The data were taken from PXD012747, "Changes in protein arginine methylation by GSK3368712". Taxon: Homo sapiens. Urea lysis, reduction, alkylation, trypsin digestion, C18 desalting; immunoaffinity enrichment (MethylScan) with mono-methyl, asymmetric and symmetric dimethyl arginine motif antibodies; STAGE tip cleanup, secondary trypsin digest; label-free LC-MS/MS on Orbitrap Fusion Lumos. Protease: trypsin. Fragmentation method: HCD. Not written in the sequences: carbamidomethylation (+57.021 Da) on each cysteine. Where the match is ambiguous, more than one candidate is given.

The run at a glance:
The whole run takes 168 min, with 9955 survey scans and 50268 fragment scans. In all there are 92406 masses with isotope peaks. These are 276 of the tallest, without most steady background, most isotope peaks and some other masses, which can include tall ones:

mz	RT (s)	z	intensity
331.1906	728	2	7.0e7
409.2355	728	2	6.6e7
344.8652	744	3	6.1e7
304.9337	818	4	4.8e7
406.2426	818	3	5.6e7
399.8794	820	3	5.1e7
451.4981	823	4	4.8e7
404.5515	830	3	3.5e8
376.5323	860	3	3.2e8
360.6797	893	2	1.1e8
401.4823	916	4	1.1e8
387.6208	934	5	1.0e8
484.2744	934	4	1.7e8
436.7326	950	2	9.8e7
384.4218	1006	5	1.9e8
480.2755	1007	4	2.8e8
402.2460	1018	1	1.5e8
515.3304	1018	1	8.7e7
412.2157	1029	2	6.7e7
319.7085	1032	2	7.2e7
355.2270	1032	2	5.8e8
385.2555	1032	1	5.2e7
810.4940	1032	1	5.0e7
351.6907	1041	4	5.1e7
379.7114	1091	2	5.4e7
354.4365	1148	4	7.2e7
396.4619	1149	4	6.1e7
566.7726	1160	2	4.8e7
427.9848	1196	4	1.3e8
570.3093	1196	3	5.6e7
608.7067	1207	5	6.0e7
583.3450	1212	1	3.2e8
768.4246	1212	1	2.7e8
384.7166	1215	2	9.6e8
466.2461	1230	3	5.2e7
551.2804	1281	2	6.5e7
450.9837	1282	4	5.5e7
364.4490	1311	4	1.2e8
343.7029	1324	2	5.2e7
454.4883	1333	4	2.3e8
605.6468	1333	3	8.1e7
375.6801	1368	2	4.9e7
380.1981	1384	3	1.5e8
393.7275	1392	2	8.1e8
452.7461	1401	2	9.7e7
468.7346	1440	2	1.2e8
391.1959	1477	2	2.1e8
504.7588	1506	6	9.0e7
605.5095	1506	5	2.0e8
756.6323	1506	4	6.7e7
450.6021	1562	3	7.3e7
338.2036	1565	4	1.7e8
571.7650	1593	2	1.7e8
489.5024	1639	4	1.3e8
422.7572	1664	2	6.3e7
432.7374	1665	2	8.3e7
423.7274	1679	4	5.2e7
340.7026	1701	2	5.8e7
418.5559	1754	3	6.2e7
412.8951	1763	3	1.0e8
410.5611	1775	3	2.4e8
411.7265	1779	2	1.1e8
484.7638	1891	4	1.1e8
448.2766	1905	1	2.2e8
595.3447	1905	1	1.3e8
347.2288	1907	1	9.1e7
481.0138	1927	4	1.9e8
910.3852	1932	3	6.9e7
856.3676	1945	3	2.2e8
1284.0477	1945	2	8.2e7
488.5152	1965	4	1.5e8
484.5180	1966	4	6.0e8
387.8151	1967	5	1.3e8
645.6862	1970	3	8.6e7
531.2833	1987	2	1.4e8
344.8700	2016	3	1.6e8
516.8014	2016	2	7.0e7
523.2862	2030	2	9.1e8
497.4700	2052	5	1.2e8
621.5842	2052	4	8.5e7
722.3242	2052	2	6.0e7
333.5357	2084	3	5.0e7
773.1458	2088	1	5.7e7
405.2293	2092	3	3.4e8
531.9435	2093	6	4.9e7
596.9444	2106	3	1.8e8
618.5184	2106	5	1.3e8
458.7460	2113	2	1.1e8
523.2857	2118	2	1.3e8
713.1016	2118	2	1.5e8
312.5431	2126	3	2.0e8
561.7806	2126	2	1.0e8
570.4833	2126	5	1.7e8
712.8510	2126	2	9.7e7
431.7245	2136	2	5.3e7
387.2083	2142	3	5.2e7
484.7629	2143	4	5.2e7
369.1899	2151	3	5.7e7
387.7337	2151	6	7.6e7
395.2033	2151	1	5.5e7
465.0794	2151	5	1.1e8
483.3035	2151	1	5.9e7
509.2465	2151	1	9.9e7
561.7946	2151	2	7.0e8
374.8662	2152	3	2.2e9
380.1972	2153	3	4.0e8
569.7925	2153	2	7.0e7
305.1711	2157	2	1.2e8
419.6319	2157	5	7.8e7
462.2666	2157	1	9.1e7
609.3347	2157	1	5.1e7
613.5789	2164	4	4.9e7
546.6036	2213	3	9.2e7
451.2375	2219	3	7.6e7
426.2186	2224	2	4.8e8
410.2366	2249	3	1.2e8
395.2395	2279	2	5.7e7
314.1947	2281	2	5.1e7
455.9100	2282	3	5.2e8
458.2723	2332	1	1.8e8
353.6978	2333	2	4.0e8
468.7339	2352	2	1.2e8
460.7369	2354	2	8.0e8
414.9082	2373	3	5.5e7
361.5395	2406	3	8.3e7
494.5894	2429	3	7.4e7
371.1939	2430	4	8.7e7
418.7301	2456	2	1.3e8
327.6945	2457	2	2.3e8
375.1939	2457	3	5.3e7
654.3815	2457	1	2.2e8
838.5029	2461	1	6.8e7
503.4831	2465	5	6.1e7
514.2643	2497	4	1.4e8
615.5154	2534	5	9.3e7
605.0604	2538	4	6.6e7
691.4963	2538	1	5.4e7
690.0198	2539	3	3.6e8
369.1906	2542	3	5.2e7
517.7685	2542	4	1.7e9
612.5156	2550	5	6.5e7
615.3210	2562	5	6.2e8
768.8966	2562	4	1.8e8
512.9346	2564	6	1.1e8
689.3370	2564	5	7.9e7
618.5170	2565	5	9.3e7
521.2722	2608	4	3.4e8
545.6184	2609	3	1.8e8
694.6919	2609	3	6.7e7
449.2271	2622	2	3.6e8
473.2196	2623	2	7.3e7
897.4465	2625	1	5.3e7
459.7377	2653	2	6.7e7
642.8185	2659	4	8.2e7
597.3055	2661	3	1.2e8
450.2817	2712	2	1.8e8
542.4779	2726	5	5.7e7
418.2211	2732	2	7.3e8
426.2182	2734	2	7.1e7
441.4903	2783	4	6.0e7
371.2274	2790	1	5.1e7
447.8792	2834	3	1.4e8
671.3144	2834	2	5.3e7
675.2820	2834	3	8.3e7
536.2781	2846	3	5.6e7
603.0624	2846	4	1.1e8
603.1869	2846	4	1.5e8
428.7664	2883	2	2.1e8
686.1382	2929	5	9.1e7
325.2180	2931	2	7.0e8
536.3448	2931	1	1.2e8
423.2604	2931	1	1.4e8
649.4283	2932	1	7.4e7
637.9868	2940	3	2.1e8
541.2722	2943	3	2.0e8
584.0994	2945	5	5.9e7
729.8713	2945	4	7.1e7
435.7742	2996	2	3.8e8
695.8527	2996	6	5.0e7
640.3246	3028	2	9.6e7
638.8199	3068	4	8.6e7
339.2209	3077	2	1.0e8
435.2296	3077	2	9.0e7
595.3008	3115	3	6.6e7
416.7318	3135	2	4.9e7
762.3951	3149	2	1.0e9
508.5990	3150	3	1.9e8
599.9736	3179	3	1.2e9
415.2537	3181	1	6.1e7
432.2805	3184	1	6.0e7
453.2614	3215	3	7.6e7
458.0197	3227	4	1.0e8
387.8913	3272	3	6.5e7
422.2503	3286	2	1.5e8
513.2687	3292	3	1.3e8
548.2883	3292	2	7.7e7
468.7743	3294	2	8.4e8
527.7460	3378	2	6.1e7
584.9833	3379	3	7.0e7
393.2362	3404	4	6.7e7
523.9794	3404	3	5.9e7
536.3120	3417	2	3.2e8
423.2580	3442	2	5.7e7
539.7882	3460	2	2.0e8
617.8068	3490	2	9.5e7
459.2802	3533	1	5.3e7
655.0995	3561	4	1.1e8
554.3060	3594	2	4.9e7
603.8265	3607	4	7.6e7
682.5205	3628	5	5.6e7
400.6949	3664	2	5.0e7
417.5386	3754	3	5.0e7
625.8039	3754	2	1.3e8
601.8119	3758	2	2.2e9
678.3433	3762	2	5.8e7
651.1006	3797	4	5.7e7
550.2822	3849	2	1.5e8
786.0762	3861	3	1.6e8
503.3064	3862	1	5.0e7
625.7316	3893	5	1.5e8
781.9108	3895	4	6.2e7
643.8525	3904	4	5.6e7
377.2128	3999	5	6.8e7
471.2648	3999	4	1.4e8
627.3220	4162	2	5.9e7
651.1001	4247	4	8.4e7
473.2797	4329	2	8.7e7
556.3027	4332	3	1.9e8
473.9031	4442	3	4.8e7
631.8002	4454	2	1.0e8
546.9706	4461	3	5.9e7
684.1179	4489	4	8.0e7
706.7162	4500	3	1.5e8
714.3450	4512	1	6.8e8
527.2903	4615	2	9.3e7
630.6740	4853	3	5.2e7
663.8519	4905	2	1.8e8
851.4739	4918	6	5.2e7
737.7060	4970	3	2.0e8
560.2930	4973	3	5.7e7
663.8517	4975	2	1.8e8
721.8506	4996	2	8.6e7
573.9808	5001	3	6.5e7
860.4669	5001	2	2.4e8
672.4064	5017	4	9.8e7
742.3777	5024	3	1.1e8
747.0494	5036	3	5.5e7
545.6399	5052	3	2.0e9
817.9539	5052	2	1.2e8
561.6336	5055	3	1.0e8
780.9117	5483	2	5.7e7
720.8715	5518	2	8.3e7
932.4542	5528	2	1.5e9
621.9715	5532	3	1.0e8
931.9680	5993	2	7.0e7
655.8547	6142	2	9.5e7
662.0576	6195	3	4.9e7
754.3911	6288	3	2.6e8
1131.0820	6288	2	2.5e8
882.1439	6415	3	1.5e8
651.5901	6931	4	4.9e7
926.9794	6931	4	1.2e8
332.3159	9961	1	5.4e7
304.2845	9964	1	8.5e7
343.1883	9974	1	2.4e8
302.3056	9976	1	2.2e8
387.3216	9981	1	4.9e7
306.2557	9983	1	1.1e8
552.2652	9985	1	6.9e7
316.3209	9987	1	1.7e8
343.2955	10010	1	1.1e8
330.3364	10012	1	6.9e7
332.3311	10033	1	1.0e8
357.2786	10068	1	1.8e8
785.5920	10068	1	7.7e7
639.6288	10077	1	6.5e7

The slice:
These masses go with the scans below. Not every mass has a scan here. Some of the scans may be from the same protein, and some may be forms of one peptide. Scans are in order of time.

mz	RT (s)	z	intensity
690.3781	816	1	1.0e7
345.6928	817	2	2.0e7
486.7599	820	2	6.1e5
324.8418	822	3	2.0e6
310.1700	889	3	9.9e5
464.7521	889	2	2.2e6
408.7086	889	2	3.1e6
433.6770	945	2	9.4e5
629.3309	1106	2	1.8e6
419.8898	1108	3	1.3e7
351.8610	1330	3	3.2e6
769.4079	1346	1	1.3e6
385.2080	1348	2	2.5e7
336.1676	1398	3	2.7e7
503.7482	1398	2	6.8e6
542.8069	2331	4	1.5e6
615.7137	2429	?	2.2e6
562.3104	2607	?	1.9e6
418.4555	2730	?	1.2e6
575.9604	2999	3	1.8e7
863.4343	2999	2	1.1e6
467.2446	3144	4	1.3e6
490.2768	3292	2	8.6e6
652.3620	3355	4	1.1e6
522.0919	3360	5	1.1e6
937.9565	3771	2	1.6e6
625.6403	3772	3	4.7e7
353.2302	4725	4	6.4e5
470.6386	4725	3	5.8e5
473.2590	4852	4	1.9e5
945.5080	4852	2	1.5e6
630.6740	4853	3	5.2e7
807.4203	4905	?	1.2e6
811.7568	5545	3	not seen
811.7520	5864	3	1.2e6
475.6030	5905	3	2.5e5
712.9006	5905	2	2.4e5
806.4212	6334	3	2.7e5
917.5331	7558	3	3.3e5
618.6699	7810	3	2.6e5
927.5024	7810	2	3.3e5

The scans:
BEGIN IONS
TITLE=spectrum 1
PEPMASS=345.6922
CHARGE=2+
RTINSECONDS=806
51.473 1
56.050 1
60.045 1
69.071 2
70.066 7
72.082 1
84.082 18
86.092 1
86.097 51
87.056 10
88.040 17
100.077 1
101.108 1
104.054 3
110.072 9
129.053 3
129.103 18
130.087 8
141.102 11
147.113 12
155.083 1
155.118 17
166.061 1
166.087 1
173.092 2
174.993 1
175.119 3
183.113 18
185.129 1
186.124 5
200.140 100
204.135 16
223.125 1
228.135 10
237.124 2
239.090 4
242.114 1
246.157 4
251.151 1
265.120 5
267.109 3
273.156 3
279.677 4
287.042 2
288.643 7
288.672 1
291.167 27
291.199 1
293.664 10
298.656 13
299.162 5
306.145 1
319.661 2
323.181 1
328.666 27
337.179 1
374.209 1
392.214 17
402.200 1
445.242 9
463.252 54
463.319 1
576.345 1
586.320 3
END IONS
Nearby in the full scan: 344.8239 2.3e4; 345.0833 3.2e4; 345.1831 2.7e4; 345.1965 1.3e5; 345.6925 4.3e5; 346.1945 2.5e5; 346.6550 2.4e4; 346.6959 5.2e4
Peak assignments: imm S = 60.05, imm K-NH3 = 84.08, imm L/I = 86.10, a1+ = 87.06, imm K = 101.11, y1-H2O+ = 129.10, y1-NH3+ = 130.09, y1+ = 147.11, int AT-H2O = 155.08, int AT = 173.09, int IA = 185.13, y2-H2O+ = 186.12, a2+ = 200.14, y2+ = 204.14, y5-H2O++ = 223.13, b2+ = 228.14, y3-H2O+ = 273.16, y6++ = 288.67, y3+ = 291.17, precursor-NH3++ = 337.18, y4+ = 392.21, y5-H2O+ = 445.24, y5+ = 463.25
Candidates, best first:
* NIATSGK (secure)
Protein: Glycogen phosphorylase, muscle form (PYGM, P00489, Oryctolagus cuniculus), a common contaminant

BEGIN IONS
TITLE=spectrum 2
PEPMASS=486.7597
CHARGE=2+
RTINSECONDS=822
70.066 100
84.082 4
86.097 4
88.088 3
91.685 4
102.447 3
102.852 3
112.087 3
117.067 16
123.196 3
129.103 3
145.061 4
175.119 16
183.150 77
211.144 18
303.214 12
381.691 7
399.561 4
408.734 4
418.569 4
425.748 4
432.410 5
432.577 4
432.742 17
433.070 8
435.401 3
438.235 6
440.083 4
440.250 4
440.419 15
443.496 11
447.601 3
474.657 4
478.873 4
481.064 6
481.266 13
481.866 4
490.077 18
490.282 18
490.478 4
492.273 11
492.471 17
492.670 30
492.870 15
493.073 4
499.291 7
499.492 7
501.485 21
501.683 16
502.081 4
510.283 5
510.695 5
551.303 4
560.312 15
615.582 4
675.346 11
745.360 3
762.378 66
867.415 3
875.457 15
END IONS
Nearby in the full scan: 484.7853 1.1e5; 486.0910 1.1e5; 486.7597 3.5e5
Peak assignments: imm P = 70.07, imm K-NH3 = 84.08, imm L/I = 86.10, imm R-NH3 = 112.09, y1+ = 175.12, a2+ = 183.15, b2+ = 211.14, y2+ = 303.21, y6++ = 381.69, y7++ = 438.24, y4+ = 560.31, y5+ = 675.35, y6+ = 762.38, y7+ = 875.46
Candidates, best first:
* PLSDQEKR (secure)
Protein: Glycogen phosphorylase, muscle form (PYGM, P00489, Oryctolagus cuniculus), a common contaminant

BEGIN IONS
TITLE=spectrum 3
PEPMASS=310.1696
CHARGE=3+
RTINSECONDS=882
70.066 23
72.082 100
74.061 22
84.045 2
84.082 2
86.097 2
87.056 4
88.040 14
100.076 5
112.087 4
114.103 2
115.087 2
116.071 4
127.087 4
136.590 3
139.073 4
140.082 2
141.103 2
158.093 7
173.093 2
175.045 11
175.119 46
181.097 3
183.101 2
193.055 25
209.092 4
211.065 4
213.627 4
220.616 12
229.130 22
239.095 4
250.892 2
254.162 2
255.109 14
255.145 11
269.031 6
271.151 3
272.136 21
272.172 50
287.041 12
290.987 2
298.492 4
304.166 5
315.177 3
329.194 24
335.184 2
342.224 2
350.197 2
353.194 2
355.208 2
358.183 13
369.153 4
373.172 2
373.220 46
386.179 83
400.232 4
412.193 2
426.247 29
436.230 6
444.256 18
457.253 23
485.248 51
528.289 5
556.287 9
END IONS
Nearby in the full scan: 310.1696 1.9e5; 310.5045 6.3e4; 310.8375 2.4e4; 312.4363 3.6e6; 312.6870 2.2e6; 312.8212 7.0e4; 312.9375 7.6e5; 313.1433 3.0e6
Peak assignments: imm P = 70.07, imm V = 72.08, imm T = 74.06, imm N = 87.06, a1+ = 88.04, imm R-NH3 = 112.09, y2++ = 136.59, y1-NH3+ = 158.09, int AT = 173.09, y1+ = 175.12, y4-H2O++ = 213.63, y2-H2O+ = 254.16, b2-NH3+ = 255.11, y2-NH3+ = 255.15, int RN = 271.15, b2+ = 272.14, y2+ = 272.17, precursor-H2O+++ = 304.17, y3-H2O+ = 355.21, a3+ = 358.18, b3-NH3+ = 369.15, y3+ = 373.22, b3+ = 386.18, y4-H2O+ = 426.25, y4+ = 444.26, a4+ = 457.25, b4+ = 485.25, a5+ = 528.29, b5+ = 556.29
Candidates, best first:
* DRNVATPR (secure)
Protein: Glycogen phosphorylase, muscle form (PYGM, P00489, Oryctolagus cuniculus) (or a close relative), a common contaminant

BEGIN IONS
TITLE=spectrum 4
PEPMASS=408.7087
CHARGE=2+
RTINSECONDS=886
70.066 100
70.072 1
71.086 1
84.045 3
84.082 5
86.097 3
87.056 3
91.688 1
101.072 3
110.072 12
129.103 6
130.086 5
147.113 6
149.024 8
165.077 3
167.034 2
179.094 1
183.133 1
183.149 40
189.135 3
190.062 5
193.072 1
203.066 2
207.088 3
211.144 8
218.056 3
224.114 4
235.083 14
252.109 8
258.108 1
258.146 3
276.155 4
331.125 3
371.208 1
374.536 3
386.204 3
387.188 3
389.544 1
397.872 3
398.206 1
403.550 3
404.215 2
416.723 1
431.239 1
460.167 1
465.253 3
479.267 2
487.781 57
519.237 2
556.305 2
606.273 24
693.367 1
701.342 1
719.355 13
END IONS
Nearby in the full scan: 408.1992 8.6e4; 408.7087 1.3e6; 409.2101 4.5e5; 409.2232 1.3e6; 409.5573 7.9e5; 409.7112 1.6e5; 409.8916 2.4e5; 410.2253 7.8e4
Against scan 2, the neutral mass is about 156.10 Da lighter. Shared peaks include scan 2's b2+. Moved by the same mass: scan 2's y2+ to 147.11 (y1+ here), y4+ to 404.22 (y3+ here), y5+ to 519.24 (y4+ here), y6+ to 606.27 (y5+ here), y7+ to 719.36 (y6+ here).
Peak assignments: imm P = 70.07, imm E-H2O = 84.05, imm K-NH3 = 84.08, imm L/I = 86.10, imm Q = 101.07, y1-H2O+ = 129.10, y1-NH3+ = 130.09, y1+ = 147.11, a2+ = 183.15, int SD = 203.07, b2+ = 211.14, int QE = 258.11, y2-H2O+ = 258.15, y2+ = 276.16, int SDQ = 331.13, y3-H2O+ = 386.20, y3-NH3+ = 387.19, y3+ = 404.22, int SDQE = 460.17, y4+ = 519.24, y5+ = 606.27, y6-H2O+ = 701.34, y6+ = 719.36
Candidates, best first:
* PLSDQEK (secure)
Protein: Glycogen phosphorylase, muscle form (PYGM, P00489, Oryctolagus cuniculus), a common contaminant

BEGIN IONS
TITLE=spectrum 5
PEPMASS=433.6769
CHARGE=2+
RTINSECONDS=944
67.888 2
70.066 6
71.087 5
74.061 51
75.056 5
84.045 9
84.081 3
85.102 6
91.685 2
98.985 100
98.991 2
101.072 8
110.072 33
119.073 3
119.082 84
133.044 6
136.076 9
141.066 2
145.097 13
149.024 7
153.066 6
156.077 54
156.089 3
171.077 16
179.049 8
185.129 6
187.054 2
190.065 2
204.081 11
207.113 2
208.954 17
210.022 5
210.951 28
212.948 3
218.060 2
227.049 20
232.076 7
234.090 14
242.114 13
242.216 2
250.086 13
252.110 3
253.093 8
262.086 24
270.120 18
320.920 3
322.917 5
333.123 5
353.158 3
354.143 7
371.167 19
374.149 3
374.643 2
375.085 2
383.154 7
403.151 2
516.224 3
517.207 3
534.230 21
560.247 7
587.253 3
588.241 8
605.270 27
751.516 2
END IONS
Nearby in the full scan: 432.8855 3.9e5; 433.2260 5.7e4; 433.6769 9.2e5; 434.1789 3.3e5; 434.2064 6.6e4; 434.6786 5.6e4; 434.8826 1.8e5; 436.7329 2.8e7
Peak assignments: a1+ = 74.06, imm H = 110.07, imm C(cam) = 133.04, imm Y = 136.08, y1+ = 156.08, int CA-CO = 204.08, int CA = 232.08, a2+ = 234.09, y2-H2O+ = 252.11, y2-NH3+ = 253.09, b2+ = 262.09, y2+ = 270.12, b3+ = 333.12, y3-H2O+ = 353.16, y3-NH3+ = 354.14, y3+ = 371.17, y6-H2O++ = 374.15, y6-NH3++ = 374.64, y6++ = 383.15, y4-H2O+ = 516.22, y4-NH3+ = 517.21, y4+ = 534.23, y5-H2O+ = 587.25, y5-NH3+ = 588.24, y5+ = 605.27
Candidates, best first:
* TCAYTNH (secure)
Protein: Glycogen phosphorylase, muscle form (PYGM, P00489, Oryctolagus cuniculus) (or a close relative), a common contaminant

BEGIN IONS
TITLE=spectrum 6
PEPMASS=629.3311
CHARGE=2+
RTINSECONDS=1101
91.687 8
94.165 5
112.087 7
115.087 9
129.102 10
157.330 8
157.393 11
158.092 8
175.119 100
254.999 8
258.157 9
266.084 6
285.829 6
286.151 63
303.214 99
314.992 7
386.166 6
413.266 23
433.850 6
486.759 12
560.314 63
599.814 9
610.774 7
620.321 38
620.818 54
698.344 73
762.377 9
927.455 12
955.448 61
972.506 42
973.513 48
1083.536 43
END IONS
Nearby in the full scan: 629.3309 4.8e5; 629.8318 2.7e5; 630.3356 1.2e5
Against scan 2, this peptide measures about 285.14 Da heavier. The peaks in common include that scan's y1+, y2+, y4+ and y6+.
Peak assignments: imm R-NH3 = 112.09, y1-NH3+ = 158.09, y1+ = 175.12, a2+ = 258.16, b2+ = 286.15, y2+ = 303.21, y8++ = 486.76, y4+ = 560.31, precursor-H2O++ = 620.32, precursor-NH3++ = 620.82, b6+ = 698.34, y6+ = 762.38, a8+ = 927.46, b8+ = 955.45, y8+ = 972.51, y8+ M+1 = 973.51, b9+ = 1083.54
Candidates, best first:
* [+42.0106]-SRPLSDQEKR (secure)
Protein: Glycogen phosphorylase, muscle form (PYGM, P00489, Oryctolagus cuniculus), a common contaminant

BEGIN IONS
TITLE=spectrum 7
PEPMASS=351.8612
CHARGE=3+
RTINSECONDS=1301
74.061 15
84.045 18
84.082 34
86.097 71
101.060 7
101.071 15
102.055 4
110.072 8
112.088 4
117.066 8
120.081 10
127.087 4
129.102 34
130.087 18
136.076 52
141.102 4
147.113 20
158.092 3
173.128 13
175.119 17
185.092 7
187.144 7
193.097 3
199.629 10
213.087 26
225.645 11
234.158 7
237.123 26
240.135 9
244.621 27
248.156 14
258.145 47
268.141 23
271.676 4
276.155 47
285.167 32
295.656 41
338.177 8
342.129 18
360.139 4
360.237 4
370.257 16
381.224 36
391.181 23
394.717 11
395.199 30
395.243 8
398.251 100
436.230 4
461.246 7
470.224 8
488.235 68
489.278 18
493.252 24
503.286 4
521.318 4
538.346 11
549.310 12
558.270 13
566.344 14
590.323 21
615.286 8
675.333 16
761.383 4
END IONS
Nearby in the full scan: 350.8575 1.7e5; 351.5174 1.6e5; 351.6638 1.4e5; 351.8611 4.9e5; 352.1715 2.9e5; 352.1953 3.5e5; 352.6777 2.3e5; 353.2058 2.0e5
Peak assignments: y1++ = 74.06, imm E-H2O = 84.05, imm K-NH3 = 84.08, imm L/I = 86.10, a1+ = 101.07, imm E = 102.06, imm R-NH3 = 112.09, y1-H2O+ = 129.10, y1-NH3+ = 130.09, y1+ = 147.11, int PD-CO = 185.09, b3++ = 199.63, int PD = 213.09, y4++ = 244.62, b4++ = 248.16, y2-H2O+ = 258.15, b2-NH3+ = 268.14, y2+ = 276.16, b2+ = 285.17, int PDE = 342.13, a3+ = 370.26, b3-NH3+ = 381.22, y3+ = 391.18, b3+ = 398.25, y4-H2O+ = 470.22, y4+ = 488.24, a5+ = 538.35, b5-NH3+ = 549.31, b5+ = 566.34
Candidates, best first:
* QRLPAPDEK (secure)
Protein: Glycogen phosphorylase, muscle form (PYGM, P00489, Oryctolagus cuniculus), a common contaminant

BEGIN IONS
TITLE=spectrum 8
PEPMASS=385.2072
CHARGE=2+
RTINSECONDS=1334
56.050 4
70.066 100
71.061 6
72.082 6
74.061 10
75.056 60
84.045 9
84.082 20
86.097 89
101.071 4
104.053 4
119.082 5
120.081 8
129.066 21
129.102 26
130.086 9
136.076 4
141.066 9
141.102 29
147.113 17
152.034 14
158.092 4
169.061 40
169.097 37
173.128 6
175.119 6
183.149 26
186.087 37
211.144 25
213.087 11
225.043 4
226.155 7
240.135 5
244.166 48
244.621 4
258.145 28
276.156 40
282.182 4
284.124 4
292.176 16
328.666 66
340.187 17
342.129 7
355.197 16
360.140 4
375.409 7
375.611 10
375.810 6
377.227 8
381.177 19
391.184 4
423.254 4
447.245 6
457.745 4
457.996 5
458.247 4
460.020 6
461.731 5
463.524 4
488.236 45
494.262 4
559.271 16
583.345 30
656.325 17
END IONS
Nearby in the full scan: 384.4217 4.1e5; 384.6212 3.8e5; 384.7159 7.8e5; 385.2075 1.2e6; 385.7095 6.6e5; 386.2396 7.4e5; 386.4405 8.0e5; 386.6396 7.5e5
Against scan 7, this peptide measures about 284.16 Da lighter. Recurring here: scan 7's y1+, y2+, y3+, y4+ and y4++. Moved by the same mass: that scan's b5+ to 282.18 (b3+ here).
Peak assignments: imm P = 70.07, imm E-H2O = 84.05, imm K-NH3 = 84.08, imm L/I = 86.10, y1-H2O+ = 129.10, y1-NH3+ = 130.09, int PA-CO = 141.10, y1+ = 147.11, int PA = 169.10, a2+ = 183.15, b2+ = 211.14, int PD = 213.09, y4++ = 244.62, y2-H2O+ = 258.15, y2+ = 276.16, b3+ = 282.18, int APD = 284.12, y6++ = 328.67, int PDE = 342.13, int PAPD = 381.18, y3+ = 391.18, y4+ = 488.24, b5+ = 494.26, y5+ = 559.27, y6+ = 656.33
Candidates, best first:
* LPAPDEK (secure)
Protein: Glycogen phosphorylase, muscle form (PYGM, P00489, Oryctolagus cuniculus), a common contaminant

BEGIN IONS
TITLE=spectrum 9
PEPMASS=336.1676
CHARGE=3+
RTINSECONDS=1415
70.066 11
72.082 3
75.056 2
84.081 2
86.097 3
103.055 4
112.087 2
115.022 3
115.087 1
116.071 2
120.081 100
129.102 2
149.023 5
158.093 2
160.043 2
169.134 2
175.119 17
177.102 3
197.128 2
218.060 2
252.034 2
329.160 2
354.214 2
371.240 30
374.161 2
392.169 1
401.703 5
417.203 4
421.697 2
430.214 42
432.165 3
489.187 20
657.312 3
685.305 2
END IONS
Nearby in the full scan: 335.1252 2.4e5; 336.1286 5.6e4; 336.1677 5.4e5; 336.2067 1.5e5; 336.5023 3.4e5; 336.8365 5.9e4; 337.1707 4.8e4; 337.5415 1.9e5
Peak assignments: imm P = 70.07, imm V = 72.08, imm R-NH3 = 112.09, imm F = 120.08, y1-NH3+ = 158.09, int PV-CO = 169.13, y1+ = 175.12, a2+ = 177.10, int PV = 197.13, int GC = 218.06, y3-NH3+ = 354.21, y3+ = 371.24, int GCR = 374.16, y6++ = 401.70, y7-NH3++ = 421.70, y7++ = 430.21, int CRD = 432.17, int GCRD = 489.19
Candidates, best first:
* FGCRDPVR (secure)
Protein: Glycogen phosphorylase, muscle form (PYGM, P00489, Oryctolagus cuniculus) (or a close relative), a common contaminant

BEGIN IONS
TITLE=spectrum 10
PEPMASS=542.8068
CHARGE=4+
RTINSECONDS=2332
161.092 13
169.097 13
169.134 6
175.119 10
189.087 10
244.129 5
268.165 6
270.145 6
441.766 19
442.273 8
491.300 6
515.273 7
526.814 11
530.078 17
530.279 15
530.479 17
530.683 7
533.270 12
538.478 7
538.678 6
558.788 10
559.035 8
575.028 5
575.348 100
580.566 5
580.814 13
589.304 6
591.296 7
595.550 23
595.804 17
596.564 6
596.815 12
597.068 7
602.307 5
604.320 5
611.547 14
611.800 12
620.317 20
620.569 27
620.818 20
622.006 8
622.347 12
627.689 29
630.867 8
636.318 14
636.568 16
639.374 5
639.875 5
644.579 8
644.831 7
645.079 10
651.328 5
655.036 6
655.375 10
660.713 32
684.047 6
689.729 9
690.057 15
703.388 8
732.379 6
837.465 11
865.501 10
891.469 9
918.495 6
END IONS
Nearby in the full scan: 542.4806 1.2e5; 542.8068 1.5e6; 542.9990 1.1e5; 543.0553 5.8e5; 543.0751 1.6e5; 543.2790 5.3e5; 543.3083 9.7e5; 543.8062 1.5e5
Peak assignments: a2+ = 161.09, y1+ = 175.12, b2+ = 189.09, int PAV = 268.17, b3-H2O+ = 270.15, y7++ = 441.77, y8++ = 491.30, y9++ = 526.81, b9++ = 558.79, y10++ = 575.35, int YR[+28.0313]QQ = 604.32, y15+++ = 627.69, y11-NH3++ = 630.87, y11++ = 639.37, y11++ M+1 = 639.88, y16+++ = 660.71, y17+++ = 689.73, y7-NH3+ = 865.50, b7+ = 891.47
Candidates, best first:
* TSVYR[+28.0313]QQQPAVPQGQR[+28.0313]LR (favoured)
Protein: Mediator of RNA polymerase II transcription subunit 12 (MED12, Q93074), if the peptide is right

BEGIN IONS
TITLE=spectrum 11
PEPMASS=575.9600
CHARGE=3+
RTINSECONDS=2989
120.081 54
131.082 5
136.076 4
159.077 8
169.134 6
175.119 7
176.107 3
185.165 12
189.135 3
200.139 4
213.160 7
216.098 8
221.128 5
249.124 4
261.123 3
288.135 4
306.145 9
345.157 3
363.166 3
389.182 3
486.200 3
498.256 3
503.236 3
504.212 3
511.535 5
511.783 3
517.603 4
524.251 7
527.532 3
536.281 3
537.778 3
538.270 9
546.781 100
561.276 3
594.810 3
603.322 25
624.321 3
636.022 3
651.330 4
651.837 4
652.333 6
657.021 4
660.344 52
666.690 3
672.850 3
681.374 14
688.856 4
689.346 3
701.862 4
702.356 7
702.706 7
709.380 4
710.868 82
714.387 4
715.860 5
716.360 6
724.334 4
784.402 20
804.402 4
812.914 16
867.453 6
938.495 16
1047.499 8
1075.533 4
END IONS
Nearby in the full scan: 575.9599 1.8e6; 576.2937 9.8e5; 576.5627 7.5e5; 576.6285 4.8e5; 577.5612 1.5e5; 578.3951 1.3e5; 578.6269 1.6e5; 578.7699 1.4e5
Peak assignments: imm F = 120.08, a2+ = 131.08, imm Y = 136.08, b2+ = 159.08, y1+ = 175.12, int TN = 216.10, int FT-CO = 221.13, int FT = 249.12, b3-H2O+ = 288.14, b3+ = 306.15, int FTN-H2O = 345.16, int FTN = 363.17, b4-H2O+ = 389.18, y8++ = 498.26, b5-NH3+ = 504.21, y9-H2O++ = 537.78, y9-NH3++ = 538.27, y9++ = 546.78, y5+ = 561.28, y10-NH3++ = 594.81, y10++ = 603.32, y11-NH3++ = 651.84, y11-NH3++ M+1 = 652.33, y11++ = 660.34, y12-H2O++ = 701.86, y12-NH3++ = 702.36, y12++ = 710.87, y6+ = 724.33, y13++ = 784.40, y14-NH3++ = 804.40, y14++ = 812.91, y9-NH3+ = 1075.53
Candidates, best first:
* TGFTNIPSR[+28.0313]YGTNNR (probable)
Protein: Zinc transporter 6 (SLC30A6, Q6NXT4)

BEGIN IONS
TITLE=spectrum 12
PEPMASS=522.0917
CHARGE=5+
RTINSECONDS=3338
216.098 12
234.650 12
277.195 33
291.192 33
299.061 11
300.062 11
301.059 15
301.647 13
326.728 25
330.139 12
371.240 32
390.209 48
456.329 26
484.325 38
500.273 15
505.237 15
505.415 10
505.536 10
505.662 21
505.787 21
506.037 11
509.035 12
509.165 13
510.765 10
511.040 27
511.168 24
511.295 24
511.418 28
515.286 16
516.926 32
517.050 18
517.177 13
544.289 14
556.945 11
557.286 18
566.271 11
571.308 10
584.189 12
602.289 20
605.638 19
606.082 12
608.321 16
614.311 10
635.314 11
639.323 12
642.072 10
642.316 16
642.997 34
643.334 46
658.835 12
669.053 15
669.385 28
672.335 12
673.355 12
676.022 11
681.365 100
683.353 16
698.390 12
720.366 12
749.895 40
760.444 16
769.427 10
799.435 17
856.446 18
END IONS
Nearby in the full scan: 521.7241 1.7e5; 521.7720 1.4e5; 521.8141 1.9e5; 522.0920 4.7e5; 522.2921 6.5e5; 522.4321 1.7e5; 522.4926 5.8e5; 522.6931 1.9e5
Peak assignments: b5++ = 291.19, y5++ = 301.65, int SQN = 330.14, b3+ = 371.24, y3+ = 390.21, a4+ = 456.33, b4+ = 484.33, y13+++ = 500.27, y4+ = 505.24, y15+++ = 571.31, y5+ = 602.29, y17+++ = 643.00, y17+++ M+1 = 643.33, b18+++ = 669.05, b18+++ M+1 = 669.39, y18+++ = 676.02, y12++ = 681.37, y13++ = 749.90, y14++ = 799.44, y15++ = 856.45
Candidates, best first:
* SVR[+28.0313]LPVSQNVHPPR[+28.0313]GPLNPDSQR (probable)
Protein: Nuclear receptor coactivator 6 (NCOA6, Q14686)

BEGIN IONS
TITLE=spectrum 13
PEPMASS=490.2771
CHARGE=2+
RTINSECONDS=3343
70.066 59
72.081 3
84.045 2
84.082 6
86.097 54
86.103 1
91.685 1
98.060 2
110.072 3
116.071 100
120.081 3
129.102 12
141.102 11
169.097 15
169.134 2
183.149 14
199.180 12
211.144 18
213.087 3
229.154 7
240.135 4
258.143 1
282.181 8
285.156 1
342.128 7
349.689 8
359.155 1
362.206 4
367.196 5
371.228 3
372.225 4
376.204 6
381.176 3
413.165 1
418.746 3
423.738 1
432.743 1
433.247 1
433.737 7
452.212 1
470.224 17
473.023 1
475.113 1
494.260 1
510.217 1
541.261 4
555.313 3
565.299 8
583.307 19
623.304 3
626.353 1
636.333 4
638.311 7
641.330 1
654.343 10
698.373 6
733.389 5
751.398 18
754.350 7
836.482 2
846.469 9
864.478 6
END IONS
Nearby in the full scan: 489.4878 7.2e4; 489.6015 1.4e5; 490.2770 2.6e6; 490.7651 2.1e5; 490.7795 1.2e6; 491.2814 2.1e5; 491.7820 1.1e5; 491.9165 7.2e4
Compared with scan 8, this peptide measures about 210.14 Da heavier. Shared peaks include that scan's b2+, b3+ and b5+. Shifted by that mass, divided by the ion's charge: that scan's y4+ to 698.37 (y6+ here), y4++ to 349.69 (y6++ here), y6++ to 433.74 (y8++ here).
Peak assignments: imm P = 70.07, imm E-H2O = 84.05, imm K-NH3 = 84.08, imm L/I = 86.10, y1-H2O+ = 98.06, y1+ = 116.07, int PA-CO = 141.10, int PA = 169.10, a2+ = 183.15, b2+ = 211.14, int PD = 213.09, y2+ = 229.15, int EK-H2O = 240.14, int EK = 258.14, b3+ = 282.18, int PDE = 342.13, y6++ = 349.69, b7-H2O++ = 367.20, int EKI = 371.23, b7++ = 376.20, int PAPD = 381.18, int APDE = 413.17, b8-H2O++ = 423.74, b8++ = 432.74, b8++ M+1 = 433.25, y8++ = 433.74, int PDEK = 470.22, b5+ = 494.26, int PAPDE = 510.22, y5-H2O+ = 583.31, b6+ = 623.30, int PAPDEK = 638.31, y6+ = 698.37, b7-H2O+ = 733.39, b7+ = 751.40, a8+ = 836.48, b8-H2O+ = 846.47, b8+ = 864.48
Candidates, best first:
* LPAPDEKIP (secure)
Protein: Glycogen phosphorylase, muscle form (PYGM, P00489, Oryctolagus cuniculus), a common contaminant

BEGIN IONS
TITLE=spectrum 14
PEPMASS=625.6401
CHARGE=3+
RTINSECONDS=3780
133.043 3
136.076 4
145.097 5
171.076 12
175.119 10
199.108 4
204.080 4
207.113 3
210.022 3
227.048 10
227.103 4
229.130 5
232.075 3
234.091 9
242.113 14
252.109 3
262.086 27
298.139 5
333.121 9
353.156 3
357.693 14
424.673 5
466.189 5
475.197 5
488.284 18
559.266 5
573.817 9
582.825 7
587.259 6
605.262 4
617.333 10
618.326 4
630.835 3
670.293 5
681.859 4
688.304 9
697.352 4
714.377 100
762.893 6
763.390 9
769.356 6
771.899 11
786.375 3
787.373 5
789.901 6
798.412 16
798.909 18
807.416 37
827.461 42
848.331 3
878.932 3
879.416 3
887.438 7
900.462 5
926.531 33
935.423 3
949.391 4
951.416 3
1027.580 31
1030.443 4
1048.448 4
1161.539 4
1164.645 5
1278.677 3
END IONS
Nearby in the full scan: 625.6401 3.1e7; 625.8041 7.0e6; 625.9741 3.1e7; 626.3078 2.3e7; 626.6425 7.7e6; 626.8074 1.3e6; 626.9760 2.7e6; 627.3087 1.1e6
Relative to scan 5, the neutral mass is about 1008.56 Da heavier. Recurring here: that scan's b2+ and b3+. Moved by the same mass, divided by the ion's charge: scan 5's y1+ to 1164.65 (y10+ here), y2+ to 1278.68 (y11+ here), y6++ to 887.44 (y15++ here).
Peak assignments: imm C(cam) = 133.04, imm Y = 136.08, y1+ = 175.12, int PE-CO = 199.11, int CA-CO = 204.08, int PE = 227.10, int CA = 232.08, a2+ = 234.09, int NH = 252.11, b2+ = 262.09, int PEA = 298.14, b3+ = 333.12, int TNH = 353.16, y6++ = 357.69, b7++ = 424.67, b8-H2O++ = 466.19, b8++ = 475.20, y4+ = 488.28, y10-H2O++ = 573.82, y10++ = 582.83, y5+ = 617.33, y11-H2O++ = 630.84, y12-NH3++ = 681.86, y6-NH3+ = 697.35, y6+ = 714.38, y13-H2O++ = 762.89, y13-NH3++ = 763.39, y13++ = 771.90, b14++ = 786.38, y14-H2O++ = 798.41, y14-NH3++ = 798.91, y14++ = 807.42, y7+ = 827.46, b7+ = 848.33, y15-NH3++ = 878.93, y15++ = 887.44, y8+ = 926.53, b8+ = 949.39, y9+ = 1027.58, b9-H2O+ = 1030.44, b9+ = 1048.45, b10+ = 1161.54, y10+ = 1164.65, y11+ = 1278.68
Candidates, best first:
* TCAYTNHTVLPEALER (secure)
Protein: Glycogen phosphorylase, muscle form (PYGM, P00489, Oryctolagus cuniculus) (or a close relative), a common contaminant

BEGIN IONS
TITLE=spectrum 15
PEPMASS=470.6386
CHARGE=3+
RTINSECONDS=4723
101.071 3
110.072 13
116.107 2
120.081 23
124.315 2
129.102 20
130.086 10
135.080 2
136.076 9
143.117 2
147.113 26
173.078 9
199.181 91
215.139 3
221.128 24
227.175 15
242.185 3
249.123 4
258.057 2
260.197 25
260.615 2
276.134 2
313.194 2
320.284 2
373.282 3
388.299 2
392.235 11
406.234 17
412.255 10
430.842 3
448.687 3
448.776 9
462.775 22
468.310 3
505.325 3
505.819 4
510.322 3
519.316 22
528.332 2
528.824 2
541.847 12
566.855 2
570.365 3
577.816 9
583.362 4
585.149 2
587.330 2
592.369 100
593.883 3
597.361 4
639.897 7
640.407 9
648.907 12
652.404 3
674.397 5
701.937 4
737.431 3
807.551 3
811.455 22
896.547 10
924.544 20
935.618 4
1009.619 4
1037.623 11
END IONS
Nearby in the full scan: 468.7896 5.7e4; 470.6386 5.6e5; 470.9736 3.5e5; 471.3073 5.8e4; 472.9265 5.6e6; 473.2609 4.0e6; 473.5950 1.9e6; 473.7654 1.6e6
Peak assignments: imm Q = 101.07, imm H = 110.07, imm F = 120.08, y1-H2O+ = 129.10, y1-NH3+ = 130.09, y1+ = 147.11, a2+ = 199.18, int IT = 215.14, int TF-CO = 221.13, b2+ = 227.18, y2-H2O+ = 242.19, int TF = 249.12, y2+ = 260.20, int FQ = 276.13, y3+ = 373.28, y7++ = 468.31, b8++ = 519.32, y8++ = 541.85, b9-H2O++ = 566.86, y9-H2O++ = 583.36, y9++ = 592.37, y10-H2O++ = 639.90, y10-NH3++ = 640.41, y10++ = 648.91, y6+ = 807.55, y7+ = 935.62, b8+ = 1037.62
Candidates, best first:
* LITFQLR[+28.0313]HILK (probable)
Protein: E3 ubiquitin-protein ligase TRIM33 (TRIM33, Q9UPN9)

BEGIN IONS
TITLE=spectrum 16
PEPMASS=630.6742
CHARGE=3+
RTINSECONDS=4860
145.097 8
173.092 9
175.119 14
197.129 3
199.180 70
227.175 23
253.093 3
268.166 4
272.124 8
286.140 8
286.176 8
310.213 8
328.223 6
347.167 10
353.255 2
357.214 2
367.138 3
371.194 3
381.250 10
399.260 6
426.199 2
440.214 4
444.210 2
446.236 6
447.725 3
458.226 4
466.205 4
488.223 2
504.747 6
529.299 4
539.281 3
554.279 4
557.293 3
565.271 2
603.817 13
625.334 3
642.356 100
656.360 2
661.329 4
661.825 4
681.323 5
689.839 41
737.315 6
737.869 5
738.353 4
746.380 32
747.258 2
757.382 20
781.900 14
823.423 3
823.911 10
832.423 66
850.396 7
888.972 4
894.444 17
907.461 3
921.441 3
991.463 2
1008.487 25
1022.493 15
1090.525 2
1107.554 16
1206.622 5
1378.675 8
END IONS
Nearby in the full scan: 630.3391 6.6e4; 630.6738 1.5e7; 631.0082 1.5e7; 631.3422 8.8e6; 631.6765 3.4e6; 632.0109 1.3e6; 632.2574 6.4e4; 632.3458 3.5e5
Peak assignments: int TA-CO = 145.10, int TA = 173.09, y1+ = 175.12, int PV = 197.13, a2+ = 199.18, b2+ = 227.18, int HD = 253.09, int ITA-H2O = 268.17, int GDV = 272.12, int IGD = 286.14, int ITA = 286.18, b3-H2O+ = 310.21, b3+ = 328.22, y3+ = 347.17, int NHD = 367.14, int GDVV = 371.19, b4-H2O+ = 381.25, b4+ = 399.26, y4+ = 446.24, y8++ = 447.73, int VNHD = 466.21, y9++ = 504.75, y10++ = 554.28, y11++ = 603.82, y6-NH3+ = 625.33, y6+ = 642.36, y12++ = 661.33, y12++ M+1 = 661.83, y13-NH3++ = 681.32, y13++ = 689.84, y14-NH3++ = 737.87, y14++ = 746.38, y7+ = 757.38, y15++ = 781.90, y16-H2O++ = 823.42, y16-NH3++ = 823.91, y16++ = 832.42, y17++ = 888.97, y8+ = 894.44, y9-NH3+ = 991.46, y9+ = 1008.49, y10-NH3+ = 1090.53, y10+ = 1107.55, y11+ = 1206.62, y13+ = 1378.68
Candidates, best first:
* LITAIGDVVNHDPVVGDR (secure)
Protein: Glycogen phosphorylase, muscle form (PYGM, P00489, Oryctolagus cuniculus), a common contaminant

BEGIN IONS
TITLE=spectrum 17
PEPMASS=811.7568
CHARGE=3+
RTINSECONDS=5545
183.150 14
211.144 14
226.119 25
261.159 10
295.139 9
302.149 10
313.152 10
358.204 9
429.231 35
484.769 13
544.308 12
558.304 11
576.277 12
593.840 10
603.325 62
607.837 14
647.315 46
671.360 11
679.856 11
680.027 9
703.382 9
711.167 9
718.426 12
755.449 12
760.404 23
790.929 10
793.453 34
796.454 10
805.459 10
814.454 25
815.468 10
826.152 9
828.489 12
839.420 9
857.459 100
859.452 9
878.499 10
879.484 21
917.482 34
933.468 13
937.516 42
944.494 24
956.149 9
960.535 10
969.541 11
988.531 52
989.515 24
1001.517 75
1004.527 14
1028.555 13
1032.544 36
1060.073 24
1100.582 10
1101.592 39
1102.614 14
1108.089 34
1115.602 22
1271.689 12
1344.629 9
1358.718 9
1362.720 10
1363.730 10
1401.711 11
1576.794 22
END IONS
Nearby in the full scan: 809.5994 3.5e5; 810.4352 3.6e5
Peak assignments: int PSQ-H2O = 295.14, int PGF = 302.15, int PSQ = 313.15, y3+ = 358.20, y8++ = 429.23, y5+ = 576.28, y6+ = 647.32, y7+ = 760.40, y8-CH4SO+ = 793.45, y8+ = 857.46, y17++ = 878.50, b8+ = 933.47, y10-CH4SO+ = 937.52, y9+ = 944.49, y10+ = 1001.52, b9+ = 1032.54, y11+ = 1100.58, y21++ = 1108.09, y14+ = 1401.71, b15+ = 1576.79
Candidates, best first:
* MSPSQFAR[+28.0313]VPGFVGSPLAAM[+15.9949]NPK (probable)
Protein: Protein PAT1 homolog 1 (PATL1, Q86TB9)

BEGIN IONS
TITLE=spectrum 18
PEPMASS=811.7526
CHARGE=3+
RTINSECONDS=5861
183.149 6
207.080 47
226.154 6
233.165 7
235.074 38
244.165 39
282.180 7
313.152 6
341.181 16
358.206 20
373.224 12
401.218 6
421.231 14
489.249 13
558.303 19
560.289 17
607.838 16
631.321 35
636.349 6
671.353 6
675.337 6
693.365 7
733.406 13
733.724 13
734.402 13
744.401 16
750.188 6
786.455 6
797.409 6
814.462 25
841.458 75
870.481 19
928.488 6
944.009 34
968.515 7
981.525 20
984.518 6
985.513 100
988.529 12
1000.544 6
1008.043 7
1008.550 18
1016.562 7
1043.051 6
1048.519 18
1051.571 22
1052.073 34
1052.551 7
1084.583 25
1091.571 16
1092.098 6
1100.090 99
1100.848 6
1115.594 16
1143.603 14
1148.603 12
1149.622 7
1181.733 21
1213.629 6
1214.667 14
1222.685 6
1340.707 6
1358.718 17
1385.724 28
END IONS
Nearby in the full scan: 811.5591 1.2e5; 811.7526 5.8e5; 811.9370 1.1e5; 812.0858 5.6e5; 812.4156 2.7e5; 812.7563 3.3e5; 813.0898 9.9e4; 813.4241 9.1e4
Peak assignments: a2+ = 207.08, y2-H2O+ = 226.15, b2+ = 235.07, y2+ = 244.17, int PLA = 282.18, int PSQ = 313.15, y3-NH3+ = 341.18, y3+ = 358.21, int VPGF = 401.22, y8++ = 421.23, y4+ = 489.25, y5+ = 560.29, y6+ = 631.32, b12++ = 675.34, y14++ = 693.37, y21+++ = 733.72, y7+ = 744.40, y8+ = 841.46, y17++ = 870.48, y9+ = 928.49, y18++ = 944.01, b9-CH4SO+ = 984.52, y10+ = 985.51, y19++ = 1008.04, y19++ M+1 = 1008.55, y20-NH3++ = 1043.05, b9+ = 1048.52, y20++ = 1051.57, y20++ M+1 = 1052.07, y11+ = 1084.58, y21-NH3++ = 1091.57, y21++ = 1100.09, y22++ = 1143.60, y12-H2O+ = 1213.63, y14+ = 1385.72
Candidates, best first:
* M[+15.9949]SPSQFAR[+28.0313]VPGFVGSPLAAMNPK (probable)
Protein: Protein PAT1 homolog 1 (PATL1, Q86TB9)

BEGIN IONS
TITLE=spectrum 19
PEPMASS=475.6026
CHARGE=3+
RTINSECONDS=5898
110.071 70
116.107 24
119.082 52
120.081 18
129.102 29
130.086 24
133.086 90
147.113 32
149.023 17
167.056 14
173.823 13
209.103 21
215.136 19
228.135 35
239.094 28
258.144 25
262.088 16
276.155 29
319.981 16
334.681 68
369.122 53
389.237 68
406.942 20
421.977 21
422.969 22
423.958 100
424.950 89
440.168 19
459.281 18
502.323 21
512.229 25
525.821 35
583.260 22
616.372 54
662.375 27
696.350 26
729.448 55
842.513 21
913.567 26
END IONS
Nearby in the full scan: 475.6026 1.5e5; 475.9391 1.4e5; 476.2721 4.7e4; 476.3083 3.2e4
Peak assignments: imm H = 110.07, y1-H2O+ = 129.10, y1-NH3+ = 130.09, y1+ = 147.11, int HA = 209.10, int LN = 228.14, y2-H2O+ = 258.14, b2+ = 262.09, y2+ = 276.16, y3+ = 389.24, y4+ = 502.32, b4+ = 512.23, y9++ = 525.82, b5+ = 583.26, y5+ = 616.37, y11++ = 662.38, b6+ = 696.35, y6+ = 729.45, y8+ = 913.57
Candidates, best first:
* TCLHAILNILEK (secure)
Protein: Nuclear pore complex protein Nup205 (NUP205, Q92621)

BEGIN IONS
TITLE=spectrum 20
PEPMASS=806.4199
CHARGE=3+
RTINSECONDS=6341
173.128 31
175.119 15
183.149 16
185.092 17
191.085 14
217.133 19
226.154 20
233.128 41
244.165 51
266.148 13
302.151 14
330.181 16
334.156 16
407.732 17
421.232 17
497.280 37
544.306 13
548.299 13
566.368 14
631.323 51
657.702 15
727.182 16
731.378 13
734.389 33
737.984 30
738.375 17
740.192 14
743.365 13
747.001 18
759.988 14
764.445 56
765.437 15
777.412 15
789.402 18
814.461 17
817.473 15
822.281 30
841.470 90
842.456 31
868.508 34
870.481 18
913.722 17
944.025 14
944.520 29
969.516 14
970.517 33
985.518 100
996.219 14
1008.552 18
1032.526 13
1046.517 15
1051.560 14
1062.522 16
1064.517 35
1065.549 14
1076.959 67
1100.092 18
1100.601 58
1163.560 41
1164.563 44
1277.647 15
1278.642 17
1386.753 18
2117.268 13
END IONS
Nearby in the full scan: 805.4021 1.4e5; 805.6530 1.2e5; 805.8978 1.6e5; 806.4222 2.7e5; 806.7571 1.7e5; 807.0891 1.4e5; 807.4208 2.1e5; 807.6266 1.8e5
Peak assignments: a2+ = 191.09, y2-H2O+ = 226.15, y2+ = 244.17, int PGF = 302.15, y8++ = 421.23, y6+ = 631.32, y15-NH3++ = 734.39, y8+ = 841.47, y17++ = 870.48, y18++ = 944.03, y18++ M+1 = 944.52, y10+ = 985.52, b9+ = 1032.53, y20++ = 1051.56, y21++ = 1100.09
Candidates, best first:
* MSPSQFAR[+28.0313]VPGFVGSPLAAMNPK (uncertain)
Protein: Protein PAT1 homolog 1 (PATL1, Q86TB9), if the peptide is right

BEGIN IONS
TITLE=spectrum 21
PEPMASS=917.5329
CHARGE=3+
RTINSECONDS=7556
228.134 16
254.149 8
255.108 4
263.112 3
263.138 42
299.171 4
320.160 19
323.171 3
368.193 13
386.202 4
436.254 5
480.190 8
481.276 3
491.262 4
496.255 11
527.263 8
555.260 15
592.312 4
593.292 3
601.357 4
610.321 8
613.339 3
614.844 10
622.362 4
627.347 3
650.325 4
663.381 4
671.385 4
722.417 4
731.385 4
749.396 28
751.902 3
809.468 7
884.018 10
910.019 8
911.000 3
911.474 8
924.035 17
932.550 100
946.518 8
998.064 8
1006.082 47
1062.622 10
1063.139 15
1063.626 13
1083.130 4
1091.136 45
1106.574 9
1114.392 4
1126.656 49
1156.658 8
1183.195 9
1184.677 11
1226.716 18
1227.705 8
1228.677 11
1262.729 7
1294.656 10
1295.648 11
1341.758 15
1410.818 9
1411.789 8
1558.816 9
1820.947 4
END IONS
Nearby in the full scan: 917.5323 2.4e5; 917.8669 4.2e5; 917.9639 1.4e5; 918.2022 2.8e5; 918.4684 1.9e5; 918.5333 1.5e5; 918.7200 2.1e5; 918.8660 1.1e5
Peak assignments: nothing assigned
Candidates, best first: unidentified

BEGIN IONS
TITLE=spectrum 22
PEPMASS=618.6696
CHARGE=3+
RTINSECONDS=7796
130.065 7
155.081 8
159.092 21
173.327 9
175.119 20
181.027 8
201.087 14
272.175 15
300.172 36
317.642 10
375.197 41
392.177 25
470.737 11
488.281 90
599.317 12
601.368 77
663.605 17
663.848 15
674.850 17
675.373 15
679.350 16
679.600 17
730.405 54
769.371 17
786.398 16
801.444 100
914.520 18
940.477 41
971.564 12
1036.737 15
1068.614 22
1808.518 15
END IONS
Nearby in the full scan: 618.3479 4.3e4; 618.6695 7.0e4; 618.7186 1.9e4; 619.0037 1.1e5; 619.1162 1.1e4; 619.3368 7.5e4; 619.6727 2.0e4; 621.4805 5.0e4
Peak assignments: int PG = 155.08, imm W = 159.09, y1+ = 175.12, int AE = 201.09, a2+ = 272.18, b2+ = 300.17, y3+ = 375.20, y4+ = 488.28, y5+ = 601.37, y6+ = 730.41, b6-NH3+ = 769.37, b6+ = 786.40, y7+ = 801.44, y8+ = 914.52, b8+ = 940.48, y9+ = 971.56, y10+ = 1068.61
Candidates, best first:
* WLVLCNPGLAEIIAER (secure)
Protein: Glycogen phosphorylase, muscle form (PYGM, P00489, Oryctolagus cuniculus), a common contaminant

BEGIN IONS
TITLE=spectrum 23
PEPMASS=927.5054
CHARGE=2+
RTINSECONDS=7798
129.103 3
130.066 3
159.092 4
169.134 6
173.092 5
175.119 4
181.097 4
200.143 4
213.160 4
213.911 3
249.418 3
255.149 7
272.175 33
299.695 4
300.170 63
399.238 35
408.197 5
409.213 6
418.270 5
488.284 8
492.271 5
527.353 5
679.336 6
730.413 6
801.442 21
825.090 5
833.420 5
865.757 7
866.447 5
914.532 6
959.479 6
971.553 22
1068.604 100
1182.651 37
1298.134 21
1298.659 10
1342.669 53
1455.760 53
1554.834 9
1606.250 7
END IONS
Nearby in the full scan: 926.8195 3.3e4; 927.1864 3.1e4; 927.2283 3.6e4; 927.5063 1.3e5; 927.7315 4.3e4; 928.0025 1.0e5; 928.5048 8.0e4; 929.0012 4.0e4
The same neutral mass as scan 22, in a different charge state and at about the same time. Shared peaks include that scan's b2+, y1+, y4+, y6+, y7+, y8+, y9+ and y10+.
Peak assignments: imm W = 159.09, y1+ = 175.12, int LV = 213.16, a2+ = 272.18, b2+ = 300.17, b3+ = 399.24, y4+ = 488.28, y6+ = 730.41, y7+ = 801.44, y8+ = 914.53, y9+ = 971.55, y10+ = 1068.60, y11+ = 1182.65, y12+ = 1342.67, y13+ = 1455.76, y14+ = 1554.83
Candidates, best first:
* WLVLCNPGLAEIIAER (secure)
Protein: Glycogen phosphorylase, muscle form (PYGM, P00489, Oryctolagus cuniculus), a common contaminant

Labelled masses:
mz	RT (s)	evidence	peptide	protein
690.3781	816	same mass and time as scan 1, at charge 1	NIATSGK	PYGM of Oryctolagus cuniculus, a contaminant
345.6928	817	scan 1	NIATSGK	PYGM of Oryctolagus cuniculus, a contaminant
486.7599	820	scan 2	PLSDQEKR	PYGM of Oryctolagus cuniculus, a contaminant
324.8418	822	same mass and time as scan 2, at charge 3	PLSDQEKR	PYGM of Oryctolagus cuniculus, a contaminant
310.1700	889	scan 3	DRNVATPR	PYGM of Oryctolagus cuniculus (or a close relative), a contaminant
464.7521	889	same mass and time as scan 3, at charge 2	DRNVATPR	PYGM of Oryctolagus cuniculus (or a close relative), a contaminant
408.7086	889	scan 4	PLSDQEK	PYGM of Oryctolagus cuniculus, a contaminant
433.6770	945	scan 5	TCAYTNH	PYGM of Oryctolagus cuniculus (or a close relative), a contaminant
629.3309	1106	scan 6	[+42.0106]-SRPLSDQEKR	PYGM of Oryctolagus cuniculus, a contaminant
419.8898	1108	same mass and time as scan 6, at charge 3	[+42.0106]-SRPLSDQEKR	PYGM of Oryctolagus cuniculus, a contaminant
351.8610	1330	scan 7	QRLPAPDEK	PYGM of Oryctolagus cuniculus, a contaminant
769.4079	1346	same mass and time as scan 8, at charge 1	LPAPDEK	PYGM of Oryctolagus cuniculus, a contaminant
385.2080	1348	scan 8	LPAPDEK	PYGM of Oryctolagus cuniculus, a contaminant
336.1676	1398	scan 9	FGCRDPVR	PYGM of Oryctolagus cuniculus (or a close relative), a contaminant
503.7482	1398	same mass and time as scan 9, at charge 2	FGCRDPVR	PYGM of Oryctolagus cuniculus (or a close relative), a contaminant
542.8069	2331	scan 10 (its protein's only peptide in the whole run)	TSVYR[+28.0313]QQQPAVPQGQR[+28.0313]LR (uncertain)	MED12, if the peptide is right (rests on one peptide)
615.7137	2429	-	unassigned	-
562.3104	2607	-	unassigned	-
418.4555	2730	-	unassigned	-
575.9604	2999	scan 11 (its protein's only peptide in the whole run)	TGFTNIPSR[+28.0313]YGTNNR	SLC30A6 (rests on one peptide)
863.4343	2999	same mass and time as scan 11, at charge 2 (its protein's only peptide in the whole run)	TGFTNIPSR[+28.0313]YGTNNR	SLC30A6 (rests on one peptide)
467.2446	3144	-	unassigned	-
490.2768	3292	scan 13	LPAPDEKIP	PYGM of Oryctolagus cuniculus, a contaminant
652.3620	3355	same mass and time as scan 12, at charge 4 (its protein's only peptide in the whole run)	SVR[+28.0313]LPVSQNVHPPR[+28.0313]GPLNPDSQR	NCOA6 (rests on one peptide)
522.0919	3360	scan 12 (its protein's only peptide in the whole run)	SVR[+28.0313]LPVSQNVHPPR[+28.0313]GPLNPDSQR	NCOA6 (rests on one peptide)
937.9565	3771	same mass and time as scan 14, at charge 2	TCAYTNHTVLPEALER	PYGM of Oryctolagus cuniculus (or a close relative), a contaminant
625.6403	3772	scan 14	TCAYTNHTVLPEALER	PYGM of Oryctolagus cuniculus (or a close relative), a contaminant
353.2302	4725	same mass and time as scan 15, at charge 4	LITFQLR[+28.0313]HILK	TRIM33
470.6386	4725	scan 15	LITFQLR[+28.0313]HILK	TRIM33
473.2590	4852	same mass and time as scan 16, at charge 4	LITAIGDVVNHDPVVGDR	PYGM of Oryctolagus cuniculus, a contaminant
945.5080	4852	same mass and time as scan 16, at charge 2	LITAIGDVVNHDPVVGDR	PYGM of Oryctolagus cuniculus, a contaminant
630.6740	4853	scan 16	LITAIGDVVNHDPVVGDR	PYGM of Oryctolagus cuniculus, a contaminant
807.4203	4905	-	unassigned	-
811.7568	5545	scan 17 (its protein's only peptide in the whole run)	MSPSQFAR[+28.0313]VPGFVGSPLAAM[+15.9949]NPK	PATL1 (rests on one peptide)
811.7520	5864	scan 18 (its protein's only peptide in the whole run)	M[+15.9949]SPSQFAR[+28.0313]VPGFVGSPLAAMNPK	PATL1 (rests on one peptide)
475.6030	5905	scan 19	TCLHAILNILEK	NUP205
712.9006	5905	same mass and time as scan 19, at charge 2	TCLHAILNILEK	NUP205
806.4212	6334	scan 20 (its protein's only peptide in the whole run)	MSPSQFAR[+28.0313]VPGFVGSPLAAMNPK (only a guess)	PATL1, if the peptide is right (rests on one peptide)
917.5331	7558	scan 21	unassigned	-
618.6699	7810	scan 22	WLVLCNPGLAEIIAER	PYGM of Oryctolagus cuniculus, a contaminant
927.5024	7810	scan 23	WLVLCNPGLAEIIAER	PYGM of Oryctolagus cuniculus, a contaminant

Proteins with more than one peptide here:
- Scans 1, 2, 3, 4, 5, 6, 7, 8, 9, 13, 14, 16, 22 and 23: 13 peptides of Glycogen phosphorylase, muscle form (PYGM, P00489, Oryctolagus cuniculus), a common contaminant. These scans cover residues 2-11, 43-50, 317-324, 372-387, 492-507, 623-640, 805-811 and 833-843 of its 843 residues. 4 of the peptides could also come from a close relative.